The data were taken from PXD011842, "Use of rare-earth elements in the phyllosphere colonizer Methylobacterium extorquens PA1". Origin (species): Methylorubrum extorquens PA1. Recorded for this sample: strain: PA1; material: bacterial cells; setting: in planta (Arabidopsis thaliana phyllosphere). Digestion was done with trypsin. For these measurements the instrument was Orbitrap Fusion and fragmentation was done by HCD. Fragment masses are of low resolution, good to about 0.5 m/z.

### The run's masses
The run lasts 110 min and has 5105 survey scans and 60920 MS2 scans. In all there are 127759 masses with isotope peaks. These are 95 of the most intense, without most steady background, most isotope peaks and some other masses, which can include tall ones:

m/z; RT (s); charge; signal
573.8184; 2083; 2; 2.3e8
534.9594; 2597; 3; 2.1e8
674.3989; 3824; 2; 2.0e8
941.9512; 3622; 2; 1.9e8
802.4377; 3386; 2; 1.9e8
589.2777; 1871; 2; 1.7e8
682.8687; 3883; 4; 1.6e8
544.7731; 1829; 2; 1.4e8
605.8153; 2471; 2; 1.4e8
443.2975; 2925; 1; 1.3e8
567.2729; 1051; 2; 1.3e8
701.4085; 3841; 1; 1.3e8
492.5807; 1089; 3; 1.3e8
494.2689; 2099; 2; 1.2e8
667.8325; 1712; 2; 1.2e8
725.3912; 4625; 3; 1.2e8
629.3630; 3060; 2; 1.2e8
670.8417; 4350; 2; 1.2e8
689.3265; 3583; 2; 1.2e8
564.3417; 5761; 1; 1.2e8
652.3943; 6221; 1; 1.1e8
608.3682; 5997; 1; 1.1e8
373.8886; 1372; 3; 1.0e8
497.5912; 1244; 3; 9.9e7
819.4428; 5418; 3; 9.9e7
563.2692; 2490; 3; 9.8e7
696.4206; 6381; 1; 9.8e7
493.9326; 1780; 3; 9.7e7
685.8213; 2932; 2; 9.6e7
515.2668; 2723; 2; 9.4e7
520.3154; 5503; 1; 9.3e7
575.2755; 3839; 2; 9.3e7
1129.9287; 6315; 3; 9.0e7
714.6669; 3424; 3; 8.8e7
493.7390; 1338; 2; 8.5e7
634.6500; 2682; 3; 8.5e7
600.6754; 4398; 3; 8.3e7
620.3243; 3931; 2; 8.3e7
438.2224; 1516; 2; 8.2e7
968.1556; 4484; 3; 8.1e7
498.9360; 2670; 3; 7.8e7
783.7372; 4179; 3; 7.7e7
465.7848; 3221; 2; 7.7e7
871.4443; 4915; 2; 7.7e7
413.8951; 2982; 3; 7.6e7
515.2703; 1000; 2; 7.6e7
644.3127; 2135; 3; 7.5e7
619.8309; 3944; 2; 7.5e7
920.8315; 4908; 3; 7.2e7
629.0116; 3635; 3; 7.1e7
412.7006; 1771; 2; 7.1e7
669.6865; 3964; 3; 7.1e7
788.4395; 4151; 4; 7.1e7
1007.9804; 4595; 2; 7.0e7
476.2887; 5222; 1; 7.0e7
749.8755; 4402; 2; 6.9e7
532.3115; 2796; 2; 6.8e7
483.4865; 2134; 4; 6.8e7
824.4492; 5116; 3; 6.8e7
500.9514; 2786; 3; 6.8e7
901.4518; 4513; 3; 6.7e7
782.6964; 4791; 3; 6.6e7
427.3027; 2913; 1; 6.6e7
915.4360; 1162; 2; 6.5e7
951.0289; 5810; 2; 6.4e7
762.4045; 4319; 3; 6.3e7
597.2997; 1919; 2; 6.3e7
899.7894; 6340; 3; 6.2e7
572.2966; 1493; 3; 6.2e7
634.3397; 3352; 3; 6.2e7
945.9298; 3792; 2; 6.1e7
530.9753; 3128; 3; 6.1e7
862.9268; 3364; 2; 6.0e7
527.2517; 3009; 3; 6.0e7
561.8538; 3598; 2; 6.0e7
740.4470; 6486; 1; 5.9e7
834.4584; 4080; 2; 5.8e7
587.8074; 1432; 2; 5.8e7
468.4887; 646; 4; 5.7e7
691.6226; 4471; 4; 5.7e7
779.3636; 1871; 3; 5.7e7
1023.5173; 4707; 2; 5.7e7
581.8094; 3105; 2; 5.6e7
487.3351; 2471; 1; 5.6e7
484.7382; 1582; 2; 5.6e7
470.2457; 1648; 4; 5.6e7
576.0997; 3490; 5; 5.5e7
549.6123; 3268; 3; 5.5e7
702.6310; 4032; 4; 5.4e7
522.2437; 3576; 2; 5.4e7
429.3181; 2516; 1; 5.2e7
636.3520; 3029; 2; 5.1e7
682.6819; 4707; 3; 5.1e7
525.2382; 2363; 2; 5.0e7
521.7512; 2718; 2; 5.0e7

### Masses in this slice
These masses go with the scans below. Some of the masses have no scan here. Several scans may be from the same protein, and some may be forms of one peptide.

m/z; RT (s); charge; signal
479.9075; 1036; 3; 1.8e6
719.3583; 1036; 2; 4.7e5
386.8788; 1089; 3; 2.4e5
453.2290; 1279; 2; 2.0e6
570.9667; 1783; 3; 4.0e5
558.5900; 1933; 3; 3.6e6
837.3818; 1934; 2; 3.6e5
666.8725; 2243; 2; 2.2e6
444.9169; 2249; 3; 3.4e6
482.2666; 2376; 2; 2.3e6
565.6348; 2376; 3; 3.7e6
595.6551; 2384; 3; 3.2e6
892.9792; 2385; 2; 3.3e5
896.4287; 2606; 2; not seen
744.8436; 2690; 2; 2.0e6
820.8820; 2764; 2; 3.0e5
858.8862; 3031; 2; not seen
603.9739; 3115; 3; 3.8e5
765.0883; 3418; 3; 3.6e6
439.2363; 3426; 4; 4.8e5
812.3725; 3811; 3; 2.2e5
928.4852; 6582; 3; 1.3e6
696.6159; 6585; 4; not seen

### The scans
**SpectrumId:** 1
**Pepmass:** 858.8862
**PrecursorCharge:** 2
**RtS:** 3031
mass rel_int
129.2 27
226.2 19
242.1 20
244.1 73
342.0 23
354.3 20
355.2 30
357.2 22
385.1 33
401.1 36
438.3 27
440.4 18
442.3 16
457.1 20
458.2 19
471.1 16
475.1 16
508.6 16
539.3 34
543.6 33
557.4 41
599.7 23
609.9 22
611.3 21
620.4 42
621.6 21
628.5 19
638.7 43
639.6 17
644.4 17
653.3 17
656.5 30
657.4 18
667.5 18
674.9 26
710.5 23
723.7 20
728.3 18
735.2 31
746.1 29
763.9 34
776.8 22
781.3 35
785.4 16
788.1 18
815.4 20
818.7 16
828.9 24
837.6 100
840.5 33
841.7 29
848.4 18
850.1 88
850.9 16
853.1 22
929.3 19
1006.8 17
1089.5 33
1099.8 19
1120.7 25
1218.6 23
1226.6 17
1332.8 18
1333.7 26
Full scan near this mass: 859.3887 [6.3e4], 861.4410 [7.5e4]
Peptide matches: {"(+43.01)-FGHNEGDEPAFTQPK": "75%"}
Peak labels: 129.2 y1-18; 226.2 y2-18; 244.1 y2; 354.3 y3-18; 357.2 a3; 385.1 b3; 471.1 a4; 609.9 y11^2; 611.3 b5-17; 620.4 y5; 621.6 y5 iso1; 735.2 y13^2; 763.9 y14^2; 850.1 precursor-18^2; 929.3 b8; 1089.5 y10; 1218.6 y11; 1332.8 y12

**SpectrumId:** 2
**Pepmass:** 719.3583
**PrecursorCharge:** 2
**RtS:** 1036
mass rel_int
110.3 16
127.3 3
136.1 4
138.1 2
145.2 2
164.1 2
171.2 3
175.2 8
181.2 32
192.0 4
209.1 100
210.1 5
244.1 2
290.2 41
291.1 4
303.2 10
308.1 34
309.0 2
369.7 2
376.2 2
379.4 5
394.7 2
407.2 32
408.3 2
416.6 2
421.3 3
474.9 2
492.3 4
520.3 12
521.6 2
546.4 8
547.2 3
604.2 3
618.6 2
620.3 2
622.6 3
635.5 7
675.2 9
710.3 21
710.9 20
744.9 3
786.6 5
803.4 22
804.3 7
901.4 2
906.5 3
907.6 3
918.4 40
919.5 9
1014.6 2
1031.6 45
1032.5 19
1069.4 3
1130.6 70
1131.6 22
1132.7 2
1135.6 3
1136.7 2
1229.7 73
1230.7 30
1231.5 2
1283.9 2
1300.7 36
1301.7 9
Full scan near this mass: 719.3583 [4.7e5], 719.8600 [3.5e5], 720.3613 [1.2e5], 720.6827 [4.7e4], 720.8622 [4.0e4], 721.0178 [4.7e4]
Peptide matches: {"HAVVIDQENEQR": "99%"}
Peak labels: 175.2 y1; 181.2 a2; 209.1 b2; 290.2 b3-18; 303.2 y2; 308.1 b3; 379.4 a4; 407.2 b4; 408.3 b4 iso1; 492.3 a5; 520.3 b5; 546.4 y4; 635.5 b6; 675.2 y5; 710.3 precursor-18^2; 803.4 y6; 804.3 y6 iso1; 901.4 y7-17; 918.4 y7; 919.5 y7 iso1; 1014.6 y8-17; 1031.6 y8; 1032.5 y8 iso1; 1130.6 y9; 1131.6 y9 iso1; 1135.6 b10; 1136.7 b10 iso1; 1229.7 y10; 1230.7 y10 iso1; 1300.7 y11; 1301.7 y11 iso1

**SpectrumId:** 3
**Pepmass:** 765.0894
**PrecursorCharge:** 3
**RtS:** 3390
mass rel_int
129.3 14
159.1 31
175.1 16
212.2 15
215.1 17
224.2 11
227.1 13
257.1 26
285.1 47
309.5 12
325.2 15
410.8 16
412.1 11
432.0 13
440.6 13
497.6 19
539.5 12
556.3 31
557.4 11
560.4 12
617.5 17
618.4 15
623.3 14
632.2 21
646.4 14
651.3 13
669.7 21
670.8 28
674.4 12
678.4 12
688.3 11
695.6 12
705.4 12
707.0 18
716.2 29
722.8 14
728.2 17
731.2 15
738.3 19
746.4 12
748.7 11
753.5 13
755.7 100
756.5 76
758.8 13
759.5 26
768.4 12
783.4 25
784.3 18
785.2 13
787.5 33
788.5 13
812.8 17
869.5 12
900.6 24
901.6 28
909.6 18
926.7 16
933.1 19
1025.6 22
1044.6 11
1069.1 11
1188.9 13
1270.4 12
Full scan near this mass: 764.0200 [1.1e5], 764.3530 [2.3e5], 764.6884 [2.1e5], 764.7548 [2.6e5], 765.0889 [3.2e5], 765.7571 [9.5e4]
Peptide matches: not identified

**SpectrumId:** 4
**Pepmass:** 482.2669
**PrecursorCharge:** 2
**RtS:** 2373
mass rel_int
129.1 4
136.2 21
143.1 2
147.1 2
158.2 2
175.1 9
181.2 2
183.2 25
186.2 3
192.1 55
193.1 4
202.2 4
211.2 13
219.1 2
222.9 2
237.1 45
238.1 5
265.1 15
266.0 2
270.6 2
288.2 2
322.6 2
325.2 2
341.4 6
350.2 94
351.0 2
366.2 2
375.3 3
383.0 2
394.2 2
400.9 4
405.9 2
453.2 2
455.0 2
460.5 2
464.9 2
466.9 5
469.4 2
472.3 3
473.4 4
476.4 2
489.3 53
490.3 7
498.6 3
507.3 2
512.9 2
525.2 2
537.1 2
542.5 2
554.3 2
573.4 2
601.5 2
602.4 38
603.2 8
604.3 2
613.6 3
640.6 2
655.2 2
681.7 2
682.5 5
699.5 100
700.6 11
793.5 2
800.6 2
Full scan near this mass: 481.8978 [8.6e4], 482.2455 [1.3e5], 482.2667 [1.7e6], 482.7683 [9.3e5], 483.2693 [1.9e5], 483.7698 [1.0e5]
Peptide matches: {"YTPLNSLR": "99%"}
Peak labels: 175.1 y1; 237.1 a2; 265.1 b2; 288.2 y2; 350.2 y6^2; 375.3 y3; 400.9 y7^2; 472.3 y4-17; 473.4 precursor-18^2; 489.3 y4; 490.3 y4 iso1; 602.4 y5; 603.2 y5 iso1; 682.5 y6-17; 699.5 y6; 700.6 y6 iso1; 800.6 y7

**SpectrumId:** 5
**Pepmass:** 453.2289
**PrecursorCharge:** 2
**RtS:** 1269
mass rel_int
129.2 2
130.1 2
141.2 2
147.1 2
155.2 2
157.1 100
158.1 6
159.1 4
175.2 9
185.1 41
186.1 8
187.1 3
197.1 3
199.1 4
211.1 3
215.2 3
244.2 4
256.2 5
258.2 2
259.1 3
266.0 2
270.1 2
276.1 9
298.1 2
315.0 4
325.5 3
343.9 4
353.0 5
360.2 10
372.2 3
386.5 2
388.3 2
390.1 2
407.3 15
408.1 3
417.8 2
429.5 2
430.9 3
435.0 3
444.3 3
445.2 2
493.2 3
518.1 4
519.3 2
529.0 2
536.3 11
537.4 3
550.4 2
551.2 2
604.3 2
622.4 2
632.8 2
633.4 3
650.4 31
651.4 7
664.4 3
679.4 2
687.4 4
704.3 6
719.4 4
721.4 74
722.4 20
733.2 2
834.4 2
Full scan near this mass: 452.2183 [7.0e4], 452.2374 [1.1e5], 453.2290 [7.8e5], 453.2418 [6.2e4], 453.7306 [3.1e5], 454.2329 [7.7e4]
Peptide matches: {"ALANEMTR": "99%"}
Peak labels: 157.1 a2 or y1-18; 175.2 y1; 185.1 b2; 256.2 b3; 276.1 y2; 407.3 y3; 408.1 y3 iso1; 536.3 y4; 537.4 y4 iso1; 650.4 y5; 651.4 y5 iso1; 704.3 y6-17; 721.4 y6; 722.4 y6 iso1

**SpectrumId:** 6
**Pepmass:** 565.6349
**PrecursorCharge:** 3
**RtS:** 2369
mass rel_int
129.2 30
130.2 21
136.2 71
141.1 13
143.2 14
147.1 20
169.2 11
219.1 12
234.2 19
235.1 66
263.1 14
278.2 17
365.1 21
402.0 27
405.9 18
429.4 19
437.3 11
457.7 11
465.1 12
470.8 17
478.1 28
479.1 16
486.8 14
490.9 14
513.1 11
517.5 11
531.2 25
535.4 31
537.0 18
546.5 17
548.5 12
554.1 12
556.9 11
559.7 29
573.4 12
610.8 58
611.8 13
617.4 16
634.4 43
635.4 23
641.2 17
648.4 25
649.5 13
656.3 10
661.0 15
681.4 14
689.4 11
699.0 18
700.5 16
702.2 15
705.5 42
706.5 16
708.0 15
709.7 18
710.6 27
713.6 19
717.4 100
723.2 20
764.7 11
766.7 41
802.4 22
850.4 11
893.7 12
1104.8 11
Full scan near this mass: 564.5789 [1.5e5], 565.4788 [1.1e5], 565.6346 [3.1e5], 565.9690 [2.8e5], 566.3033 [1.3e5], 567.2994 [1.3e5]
Peptide matches: {"YVGRPASASTAVGLMSK": "99%"}
Peak labels: 129.2 y1-18; 136.2 immonium Y; 147.1 y1; 234.2 y2; 235.1 a2; 263.1 b2; 365.1 y3; 402.0 b8^2; 531.2 b11^2; 535.4 y5; 559.7 precursor-18^3; 573.4 b5; 610.8 y13^2; 634.4 y6; 635.4 y6 iso1; 705.5 y7; 706.5 y7 iso1; 766.7 y16^2; 802.4 b8

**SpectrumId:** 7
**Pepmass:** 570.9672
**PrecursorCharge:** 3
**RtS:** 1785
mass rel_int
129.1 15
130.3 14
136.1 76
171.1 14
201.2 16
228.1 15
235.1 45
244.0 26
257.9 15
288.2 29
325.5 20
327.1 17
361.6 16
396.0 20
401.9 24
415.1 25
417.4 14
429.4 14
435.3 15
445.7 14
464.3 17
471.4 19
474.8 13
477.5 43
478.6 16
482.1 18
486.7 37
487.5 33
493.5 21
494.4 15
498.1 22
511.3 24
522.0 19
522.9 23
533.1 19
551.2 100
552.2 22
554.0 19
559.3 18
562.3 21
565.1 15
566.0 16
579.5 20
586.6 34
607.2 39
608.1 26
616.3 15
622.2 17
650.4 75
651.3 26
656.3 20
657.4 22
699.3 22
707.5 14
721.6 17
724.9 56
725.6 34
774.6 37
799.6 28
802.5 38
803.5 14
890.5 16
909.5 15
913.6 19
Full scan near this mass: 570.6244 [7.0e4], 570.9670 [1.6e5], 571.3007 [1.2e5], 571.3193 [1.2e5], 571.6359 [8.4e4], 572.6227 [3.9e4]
Compared with scan 6, this peptide measures about 16.00 Da heavier. Shared peaks include that scan's b8 and b8^2. Moved by the same mass, divided by the ion's charge: that scan's y5 to 551.2, y6 to 650.4, y7 to 721.6, y16^2 to 774.6.
Peptide matches: {"YVGRPASASTAVGLM(+15.99)SK": "98%"}
Peak labels: 129.1 y1-18; 136.1 immonium Y; 235.1 a2; 401.9 b8^2; 486.7 b10-18^2; 551.2 y5; 552.2 y5 iso1; 565.1 precursor-18^3; 650.4 y6; 651.3 y6 iso1; 721.6 y7; 724.9 y15^2; 774.6 y16^2; 802.5 b8; 803.5 b8 iso1; 909.5 y9

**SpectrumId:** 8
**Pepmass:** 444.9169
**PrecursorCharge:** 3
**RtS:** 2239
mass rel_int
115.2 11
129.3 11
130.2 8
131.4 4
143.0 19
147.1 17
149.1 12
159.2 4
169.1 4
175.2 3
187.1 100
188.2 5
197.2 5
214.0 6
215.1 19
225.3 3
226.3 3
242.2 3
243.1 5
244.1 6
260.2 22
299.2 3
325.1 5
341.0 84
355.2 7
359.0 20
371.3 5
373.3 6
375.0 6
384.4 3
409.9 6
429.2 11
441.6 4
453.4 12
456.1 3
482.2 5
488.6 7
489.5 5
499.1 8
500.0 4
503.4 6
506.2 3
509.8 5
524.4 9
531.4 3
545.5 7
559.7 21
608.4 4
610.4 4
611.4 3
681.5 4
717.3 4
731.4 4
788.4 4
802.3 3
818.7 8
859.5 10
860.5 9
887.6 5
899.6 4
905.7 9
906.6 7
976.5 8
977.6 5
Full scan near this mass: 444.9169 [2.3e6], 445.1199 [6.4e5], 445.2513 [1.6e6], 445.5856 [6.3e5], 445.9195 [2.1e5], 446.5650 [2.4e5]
Peptide matches: {"TLAAASSLDKDLK": "99%"}
Peak labels: 147.1 y1; 187.1 a2; 197.2 b2-18; 215.1 b2; 242.2 y2-18; 260.2 y2; 409.9 y7^2; 453.4 y8^2; 503.4 y4; 524.4 y10^2; 559.7 y11^2; 731.4 y6; 905.7 y8; 906.6 y8 iso1; 976.5 y9; 977.6 y9 iso1

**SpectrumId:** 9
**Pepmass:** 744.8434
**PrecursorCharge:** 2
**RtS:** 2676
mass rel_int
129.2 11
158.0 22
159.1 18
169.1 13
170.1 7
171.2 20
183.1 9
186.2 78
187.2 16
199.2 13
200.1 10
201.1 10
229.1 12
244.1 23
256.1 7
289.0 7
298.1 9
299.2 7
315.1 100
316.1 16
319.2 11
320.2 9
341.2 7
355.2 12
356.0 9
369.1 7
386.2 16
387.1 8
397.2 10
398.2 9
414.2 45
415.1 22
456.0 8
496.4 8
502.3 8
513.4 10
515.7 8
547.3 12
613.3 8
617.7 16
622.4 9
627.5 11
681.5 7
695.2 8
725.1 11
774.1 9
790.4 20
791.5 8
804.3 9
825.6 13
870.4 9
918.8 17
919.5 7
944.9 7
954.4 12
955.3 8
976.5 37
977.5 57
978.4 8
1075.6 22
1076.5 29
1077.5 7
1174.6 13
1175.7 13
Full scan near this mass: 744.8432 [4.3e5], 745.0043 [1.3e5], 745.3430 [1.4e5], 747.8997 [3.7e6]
Peptide matches: {"NAEVVWC(+57.02)QEEPK": "99%"}
Peak labels: 129.2 y1-18; 159.1 immonium W; 169.1 b2-17; 186.2 b2; 244.1 y2; 315.1 b3; 386.2 a4; 397.2 b4-17; 414.2 b4; 502.3 y4; 513.4 b5; 681.5 b6-18; 790.4 y6; 791.5 y6 iso1; 976.5 y7; 1075.6 y8; 1174.6 y9

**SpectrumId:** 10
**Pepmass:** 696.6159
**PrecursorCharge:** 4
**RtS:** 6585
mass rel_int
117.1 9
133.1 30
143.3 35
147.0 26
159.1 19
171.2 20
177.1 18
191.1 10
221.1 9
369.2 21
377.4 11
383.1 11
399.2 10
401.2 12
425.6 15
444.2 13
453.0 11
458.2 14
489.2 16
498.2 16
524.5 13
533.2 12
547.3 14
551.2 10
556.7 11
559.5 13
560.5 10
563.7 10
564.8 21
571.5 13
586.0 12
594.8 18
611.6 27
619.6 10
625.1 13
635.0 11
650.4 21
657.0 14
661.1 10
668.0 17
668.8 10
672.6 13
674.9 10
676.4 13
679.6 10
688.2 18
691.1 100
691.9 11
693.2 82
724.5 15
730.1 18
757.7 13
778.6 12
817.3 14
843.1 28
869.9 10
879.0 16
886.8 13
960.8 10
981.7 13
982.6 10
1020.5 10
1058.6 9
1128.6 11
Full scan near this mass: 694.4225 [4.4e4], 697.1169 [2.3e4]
Peptide matches: {"AVETGVGIDWATAEALAFGSLLIEGHR": "99%"}
Peak labels: 143.3 a2; 159.1 immonium W; 171.2 b2; 369.2 y3; 401.2 b4; 458.2 b5; 498.2 y4; 657.0 y12^2; 724.5 y6; 843.1 y16^2; 981.7 y9; 982.6 y9 iso1; 1128.6 y10

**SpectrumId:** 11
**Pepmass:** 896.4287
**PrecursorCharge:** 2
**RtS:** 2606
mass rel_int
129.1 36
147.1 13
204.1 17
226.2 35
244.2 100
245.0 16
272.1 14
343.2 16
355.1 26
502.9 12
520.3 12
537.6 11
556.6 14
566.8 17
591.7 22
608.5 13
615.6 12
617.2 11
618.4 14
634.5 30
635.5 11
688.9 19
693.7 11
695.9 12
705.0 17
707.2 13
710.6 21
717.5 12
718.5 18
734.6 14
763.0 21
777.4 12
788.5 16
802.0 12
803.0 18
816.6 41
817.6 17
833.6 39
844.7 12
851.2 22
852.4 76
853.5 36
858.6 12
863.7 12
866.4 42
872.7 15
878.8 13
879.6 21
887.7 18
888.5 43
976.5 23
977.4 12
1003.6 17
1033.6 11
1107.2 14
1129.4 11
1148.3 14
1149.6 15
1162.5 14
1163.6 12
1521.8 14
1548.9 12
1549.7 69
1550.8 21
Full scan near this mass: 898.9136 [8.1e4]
Compared with scan 9, the neutral mass is about 303.17 Da heavier. Recurring here: that scan's y2 and y7. Shifted by that mass: that scan's b3 to 618.4 (b5 here), b4 to 717.5 (b6 here), b5 to 816.6 (b7 here).
Peptide matches: {"FRNAEVVWC(+57.02)QEEPK": "99%"}
Peak labels: 129.1 y1-18; 147.1 y1; 226.2 y2-18; 244.2 y2; 618.4 b5; 710.6 b11^2; 717.5 b6; 816.6 b7; 817.6 b7 iso1; 887.7 precursor-18^2; 976.5 y7; 977.4 y7 iso1; 1162.5 b9; 1163.6 b9 iso1; 1548.9 b12

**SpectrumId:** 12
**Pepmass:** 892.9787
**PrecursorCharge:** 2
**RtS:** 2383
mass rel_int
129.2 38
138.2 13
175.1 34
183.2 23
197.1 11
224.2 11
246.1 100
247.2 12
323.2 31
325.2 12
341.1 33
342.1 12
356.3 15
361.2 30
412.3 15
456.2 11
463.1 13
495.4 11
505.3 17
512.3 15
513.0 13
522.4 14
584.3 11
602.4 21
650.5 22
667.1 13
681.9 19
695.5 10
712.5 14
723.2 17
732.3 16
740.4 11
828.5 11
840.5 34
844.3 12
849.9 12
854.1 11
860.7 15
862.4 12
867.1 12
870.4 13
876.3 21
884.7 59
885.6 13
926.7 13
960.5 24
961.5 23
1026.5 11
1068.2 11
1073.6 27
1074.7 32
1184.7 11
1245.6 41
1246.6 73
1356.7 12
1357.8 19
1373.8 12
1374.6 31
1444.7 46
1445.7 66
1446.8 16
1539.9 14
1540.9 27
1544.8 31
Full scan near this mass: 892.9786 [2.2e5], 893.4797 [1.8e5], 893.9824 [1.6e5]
Peptide matches: {"KLVAQGDLTQEQLDAR": "99%"}
Peak labels: 175.1 y1; 224.2 b2-18; 246.1 y2; 323.2 b3-18; 341.1 b3; 361.2 y3; 412.3 b4; 522.4 b5-18; 584.3 y5-18; 602.4 y5; 695.5 b7-17; 712.5 b7; 960.5 y8; 1073.6 y9; 1245.6 y11; 1373.8 y12; 1444.7 y13; 1539.9 b14

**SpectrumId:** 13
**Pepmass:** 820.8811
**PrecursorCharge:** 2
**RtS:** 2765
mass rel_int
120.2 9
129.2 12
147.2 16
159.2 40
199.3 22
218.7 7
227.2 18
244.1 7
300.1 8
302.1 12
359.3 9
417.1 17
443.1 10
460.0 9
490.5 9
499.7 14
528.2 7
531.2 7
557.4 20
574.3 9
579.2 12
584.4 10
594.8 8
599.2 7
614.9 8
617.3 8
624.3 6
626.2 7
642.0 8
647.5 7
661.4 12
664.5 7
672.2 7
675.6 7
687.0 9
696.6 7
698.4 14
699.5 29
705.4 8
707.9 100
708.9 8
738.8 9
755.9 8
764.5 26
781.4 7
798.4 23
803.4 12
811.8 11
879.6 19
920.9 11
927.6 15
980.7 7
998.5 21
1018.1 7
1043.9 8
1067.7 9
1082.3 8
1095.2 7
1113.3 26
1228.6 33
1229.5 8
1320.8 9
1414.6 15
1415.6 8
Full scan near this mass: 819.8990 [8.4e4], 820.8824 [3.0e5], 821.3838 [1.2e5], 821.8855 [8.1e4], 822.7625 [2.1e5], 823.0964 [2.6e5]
Peptide matches: {"ILWDDAEHDENGVK": "99%"}
Peak labels: 129.2 y1-18; 147.2 y1; 159.2 immonium W; 199.3 a2; 227.2 b2; 499.7 y9^2; 557.4 y10^2; 614.9 y11^2; 661.4 y6; 698.4 b12^2; 707.9 y12^2; 764.5 y13^2; 781.4 y7-17; 798.4 y7; 811.8 precursor-18^2; 927.6 y8; 998.5 y9; 1228.6 y11; 1229.5 y11 iso1; 1414.6 y12; 1415.6 y12 iso1

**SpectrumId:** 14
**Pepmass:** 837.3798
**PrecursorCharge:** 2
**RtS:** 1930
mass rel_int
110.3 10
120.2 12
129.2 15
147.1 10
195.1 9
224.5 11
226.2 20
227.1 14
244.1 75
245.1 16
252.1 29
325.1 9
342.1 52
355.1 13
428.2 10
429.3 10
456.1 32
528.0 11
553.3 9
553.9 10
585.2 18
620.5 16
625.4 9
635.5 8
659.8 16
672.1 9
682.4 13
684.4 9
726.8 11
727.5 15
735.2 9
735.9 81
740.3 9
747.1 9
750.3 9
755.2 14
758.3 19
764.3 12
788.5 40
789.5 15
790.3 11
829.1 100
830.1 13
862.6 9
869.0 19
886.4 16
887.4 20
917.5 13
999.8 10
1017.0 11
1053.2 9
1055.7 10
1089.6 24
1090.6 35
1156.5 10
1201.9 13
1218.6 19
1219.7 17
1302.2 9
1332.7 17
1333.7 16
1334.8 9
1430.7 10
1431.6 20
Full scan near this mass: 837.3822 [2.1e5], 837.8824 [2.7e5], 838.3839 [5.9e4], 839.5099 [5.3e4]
Peptide matches: {"FGHNEGDEPAFTQPK": "99%"}
Peak labels: 110.3 immonium H; 129.2 y1-18; 147.1 y1; 226.2 y2-18; 244.1 y2; 342.1 b3; 428.2 a4; 456.1 b4; 528.0 b10^2; 585.2 b5; 620.5 y5; 625.4 b6-17; 740.3 b7-17; 788.5 y7; 789.5 y7 iso1; 886.4 b8; 917.5 y8; 1089.6 y10; 1218.6 y11; 1219.7 y11 iso1; 1332.7 y12; 1333.7 y12 iso1; 1430.7 b13

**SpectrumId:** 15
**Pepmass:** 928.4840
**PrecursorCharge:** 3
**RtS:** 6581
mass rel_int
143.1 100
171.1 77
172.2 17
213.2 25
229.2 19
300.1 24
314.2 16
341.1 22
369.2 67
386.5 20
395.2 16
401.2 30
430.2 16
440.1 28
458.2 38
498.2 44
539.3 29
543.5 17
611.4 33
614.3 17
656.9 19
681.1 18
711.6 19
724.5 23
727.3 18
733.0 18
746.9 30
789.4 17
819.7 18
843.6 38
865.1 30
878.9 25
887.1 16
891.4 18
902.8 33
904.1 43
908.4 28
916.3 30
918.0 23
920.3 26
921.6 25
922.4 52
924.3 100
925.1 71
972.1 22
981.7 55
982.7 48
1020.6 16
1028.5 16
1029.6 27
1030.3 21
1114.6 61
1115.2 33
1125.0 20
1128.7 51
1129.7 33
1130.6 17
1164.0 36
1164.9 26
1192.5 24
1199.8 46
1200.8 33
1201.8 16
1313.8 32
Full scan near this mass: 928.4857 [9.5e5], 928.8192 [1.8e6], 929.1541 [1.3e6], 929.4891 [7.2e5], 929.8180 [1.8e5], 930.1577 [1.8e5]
The same neutral mass as scan 10, in a different charge state and at about the same time. Shared peaks include that scan's b4, b5, y3, y4, y6, y9, y10 and y12^2.
Peptide matches: {"AVETGVGIDWATAEALAFGSLLIEGHR": "99%"}
Peak labels: 143.1 a2; 171.1 b2; 300.1 b3; 369.2 y3; 401.2 b4; 430.2 a5; 440.1 b5-18; 458.2 b5; 498.2 y4; 539.3 b6-18; 611.4 y5; 614.3 b7; 656.9 y12^2; 724.5 y6; 727.3 b8; 819.7 b17-18^2 or y7-18; 878.9 y17^2; 921.6 b19-18^2; 924.3 y8; 981.7 y9; 1028.5 b10; 1114.6 y21^2; 1128.7 y10; 1129.7 y10 iso1; 1164.0 y22^2; 1192.5 y23^2; 1199.8 y11; 1200.8 y11 iso1

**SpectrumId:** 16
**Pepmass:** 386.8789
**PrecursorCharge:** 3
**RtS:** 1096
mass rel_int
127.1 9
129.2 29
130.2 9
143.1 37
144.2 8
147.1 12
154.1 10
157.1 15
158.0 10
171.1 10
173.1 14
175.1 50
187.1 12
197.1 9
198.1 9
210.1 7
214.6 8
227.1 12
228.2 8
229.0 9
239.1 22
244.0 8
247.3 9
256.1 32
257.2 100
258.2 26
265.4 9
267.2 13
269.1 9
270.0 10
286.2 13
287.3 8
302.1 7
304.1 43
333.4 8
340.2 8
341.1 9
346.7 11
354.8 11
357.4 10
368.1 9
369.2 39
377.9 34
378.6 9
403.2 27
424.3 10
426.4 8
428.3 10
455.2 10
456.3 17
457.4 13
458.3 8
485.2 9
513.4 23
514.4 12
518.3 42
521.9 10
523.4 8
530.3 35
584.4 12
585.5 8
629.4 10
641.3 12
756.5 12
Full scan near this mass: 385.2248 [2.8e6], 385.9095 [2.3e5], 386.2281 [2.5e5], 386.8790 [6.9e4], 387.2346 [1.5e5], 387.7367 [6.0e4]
Peptide matches: {"VRLSGQDVER": "99%"}
Peak labels: 157.1 y1-18; 175.1 y1; 239.1 b2-17; 256.1 b2; 257.2 b5^2; 286.2 y2-18; 304.1 y2; 369.2 b3; 403.2 y3; 428.3 b8^2; 456.3 b4; 513.4 b5; 518.3 y4; 530.3 y9^2; 641.3 b6; 756.5 b7

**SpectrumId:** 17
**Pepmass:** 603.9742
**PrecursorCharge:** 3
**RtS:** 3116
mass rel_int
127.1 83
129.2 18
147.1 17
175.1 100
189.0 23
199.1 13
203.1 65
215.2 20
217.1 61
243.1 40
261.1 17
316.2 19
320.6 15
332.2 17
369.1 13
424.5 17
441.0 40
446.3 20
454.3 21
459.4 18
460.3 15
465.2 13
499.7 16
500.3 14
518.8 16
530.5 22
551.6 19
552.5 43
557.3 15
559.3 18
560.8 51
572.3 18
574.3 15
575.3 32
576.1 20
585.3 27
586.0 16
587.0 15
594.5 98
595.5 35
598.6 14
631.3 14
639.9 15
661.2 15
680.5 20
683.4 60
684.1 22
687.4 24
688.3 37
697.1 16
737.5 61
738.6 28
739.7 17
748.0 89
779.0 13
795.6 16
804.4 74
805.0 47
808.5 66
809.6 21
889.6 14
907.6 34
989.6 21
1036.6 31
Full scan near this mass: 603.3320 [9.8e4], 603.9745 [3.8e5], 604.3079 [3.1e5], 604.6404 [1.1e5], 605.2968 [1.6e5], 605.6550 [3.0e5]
Peptide matches: {"AMLESELEVAGGYKANK": "99%"}
Peak labels: 129.2 y1-18; 147.1 y1; 175.1 a2; 203.1 b2; 243.1 y2-18; 261.1 y2; 316.2 b3; 332.2 y3; 454.3 y9^2; 518.8 y10^2; 575.3 y11^2; 594.5 b12^2; 639.9 y12^2; 661.2 b6; 680.5 y6; 683.4 y13^2; 737.5 y7; 738.6 y7 iso1; 748.0 y14^2; 804.4 y15^2; 808.5 y8; 809.6 y8 iso1; 907.6 y9; 1036.6 y10

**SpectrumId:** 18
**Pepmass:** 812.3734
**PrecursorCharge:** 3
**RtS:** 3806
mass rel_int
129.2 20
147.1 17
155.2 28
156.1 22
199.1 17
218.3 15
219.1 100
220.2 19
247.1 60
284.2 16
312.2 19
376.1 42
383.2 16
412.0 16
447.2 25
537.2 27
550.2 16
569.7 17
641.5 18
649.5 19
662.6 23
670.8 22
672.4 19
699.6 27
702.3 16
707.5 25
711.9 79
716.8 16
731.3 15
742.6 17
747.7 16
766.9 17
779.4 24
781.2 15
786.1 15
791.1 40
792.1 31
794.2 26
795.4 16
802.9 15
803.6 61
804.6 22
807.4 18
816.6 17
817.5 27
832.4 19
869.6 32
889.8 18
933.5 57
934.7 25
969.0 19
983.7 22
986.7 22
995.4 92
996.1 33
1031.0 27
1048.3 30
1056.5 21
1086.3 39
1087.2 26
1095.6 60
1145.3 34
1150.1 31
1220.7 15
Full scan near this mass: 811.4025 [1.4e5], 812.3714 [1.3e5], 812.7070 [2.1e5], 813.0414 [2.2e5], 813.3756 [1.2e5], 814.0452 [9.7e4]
Peptide matches: {"M(+15.99)VEAPIFHC(+57.02)NGDDPEAVTFAAK": "99%"}
Peak labels: 147.1 y1; 218.3 y2; 219.1 a2; 247.1 b2; 376.1 b3; 447.2 b4; 537.2 y5; 707.5 y7; 747.7 y14^2; 807.4 y15-18^2; 816.6 y15^2; 889.8 y16^2; 933.5 y9; 995.4 y18^2; 1048.3 y10; 1145.3 b21^2; 1220.7 y12

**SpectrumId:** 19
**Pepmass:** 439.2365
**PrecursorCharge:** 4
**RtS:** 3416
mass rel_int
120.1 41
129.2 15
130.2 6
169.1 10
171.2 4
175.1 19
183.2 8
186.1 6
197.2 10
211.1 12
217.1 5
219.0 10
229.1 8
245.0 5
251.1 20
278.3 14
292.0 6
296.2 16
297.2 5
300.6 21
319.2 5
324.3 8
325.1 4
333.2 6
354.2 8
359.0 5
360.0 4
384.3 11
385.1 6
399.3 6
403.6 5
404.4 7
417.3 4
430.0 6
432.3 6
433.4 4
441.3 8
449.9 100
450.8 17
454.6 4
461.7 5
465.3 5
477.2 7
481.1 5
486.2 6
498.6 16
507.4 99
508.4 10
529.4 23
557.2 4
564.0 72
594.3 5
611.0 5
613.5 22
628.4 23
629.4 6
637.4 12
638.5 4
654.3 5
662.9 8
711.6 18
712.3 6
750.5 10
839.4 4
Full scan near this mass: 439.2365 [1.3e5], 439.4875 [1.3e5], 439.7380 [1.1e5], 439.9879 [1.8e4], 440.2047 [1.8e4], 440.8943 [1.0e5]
Peptide matches: {"FGKPVVIDMLC(+57.02)YRR": "99%"}
Peak labels: 120.1 immonium F; 175.1 y1; 333.2 b3; 384.3 y5^2; 449.9 y6^2; 507.4 y7^2; 529.4 b5; 564.0 y8^2; 613.5 y9^2; 628.4 b6; 629.4 b6 iso1; 637.4 y4-17; 638.5 y4-17 iso1; 662.9 y10^2; 711.6 y11^2; 750.5 y5-17

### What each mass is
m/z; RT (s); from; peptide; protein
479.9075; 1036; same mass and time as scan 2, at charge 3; HAVVIDQENEQR; 2-oxoglutarate dehydrogenase E1 component (A0A1S1P2J4)
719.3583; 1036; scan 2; HAVVIDQENEQR; 2-oxoglutarate dehydrogenase E1 component (A0A1S1P2J4)
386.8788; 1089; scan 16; VRLSGQDVER; 2-oxoglutarate dehydrogenase E1 component (A0A1S1P2J4)
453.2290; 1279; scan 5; ALANEMTR; 2-oxoglutarate dehydrogenase E1 component (A0A1S1P2J4)
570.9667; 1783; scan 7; YVGRPASASTAVGLM(+15.99)SK; 2-oxoglutarate dehydrogenase E1 component (A0A1S1P2J4)
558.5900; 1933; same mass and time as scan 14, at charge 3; FGHNEGDEPAFTQPK; 2-oxoglutarate dehydrogenase E1 component (A0A1S1P2J4)
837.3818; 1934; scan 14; FGHNEGDEPAFTQPK; 2-oxoglutarate dehydrogenase E1 component (A0A1S1P2J4)
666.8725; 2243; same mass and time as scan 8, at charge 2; TLAAASSLDKDLK; rplR
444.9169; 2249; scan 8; TLAAASSLDKDLK; rplR
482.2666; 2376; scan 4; YTPLNSLR; 2-oxoglutarate dehydrogenase E1 component (A0A1S1P2J4)
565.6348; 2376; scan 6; YVGRPASASTAVGLMSK; 2-oxoglutarate dehydrogenase E1 component (A0A1S1P2J4)
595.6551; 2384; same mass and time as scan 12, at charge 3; KLVAQGDLTQEQLDAR; 2-oxoglutarate dehydrogenase E1 component (A0A1S1P2J4)
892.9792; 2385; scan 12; KLVAQGDLTQEQLDAR; 2-oxoglutarate dehydrogenase E1 component (A0A1S1P2J4)
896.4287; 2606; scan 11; FRNAEVVWC(+57.02)QEEPK; 2-oxoglutarate dehydrogenase E1 component (A0A1S1P2J4)
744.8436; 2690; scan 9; NAEVVWC(+57.02)QEEPK; 2-oxoglutarate dehydrogenase E1 component (A0A1S1P2J4)
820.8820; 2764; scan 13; ILWDDAEHDENGVK; 2-oxoglutarate dehydrogenase E1 component (A0A1S1P2J4)
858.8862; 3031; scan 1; (+43.01)-FGHNEGDEPAFTQPK (uncertain); 2-oxoglutarate dehydrogenase E1 component (A0A1S1P2J4), if the peptide is right
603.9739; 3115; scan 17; AMLESELEVAGGYKANK; 2-oxoglutarate dehydrogenase E1 component (A0A1S1P2J4)
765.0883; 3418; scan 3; no label; -
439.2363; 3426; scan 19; FGKPVVIDMLC(+57.02)YRR; 2-oxoglutarate dehydrogenase E1 component (A0A1S1P2J4)
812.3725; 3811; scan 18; M(+15.99)VEAPIFHC(+57.02)NGDDPEAVTFAAK; 2-oxoglutarate dehydrogenase E1 component (A0A1S1P2J4)
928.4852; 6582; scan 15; AVETGVGIDWATAEALAFGSLLIEGHR; 2-oxoglutarate dehydrogenase E1 component (A0A1S1P2J4)
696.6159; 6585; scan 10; AVETGVGIDWATAEALAFGSLLIEGHR; 2-oxoglutarate dehydrogenase E1 component (A0A1S1P2J4)

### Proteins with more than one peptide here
- Scans 2, 4, 5, 6, 7, 9, 10, 11, 12, 13, 14, 15, 16, 17, 18 and 19: 14 peptides of 2-oxoglutarate dehydrogenase E1 component (BK022_07270, A0A1S1P2J4, Methylorubrum extorquens). These scans cover residues 460-481, 490-518, 536-551, 557-573, 636-672, 679-698, 855-868, 916-937 and 965-981 of its 996 residues. Scan 1 may belong here too.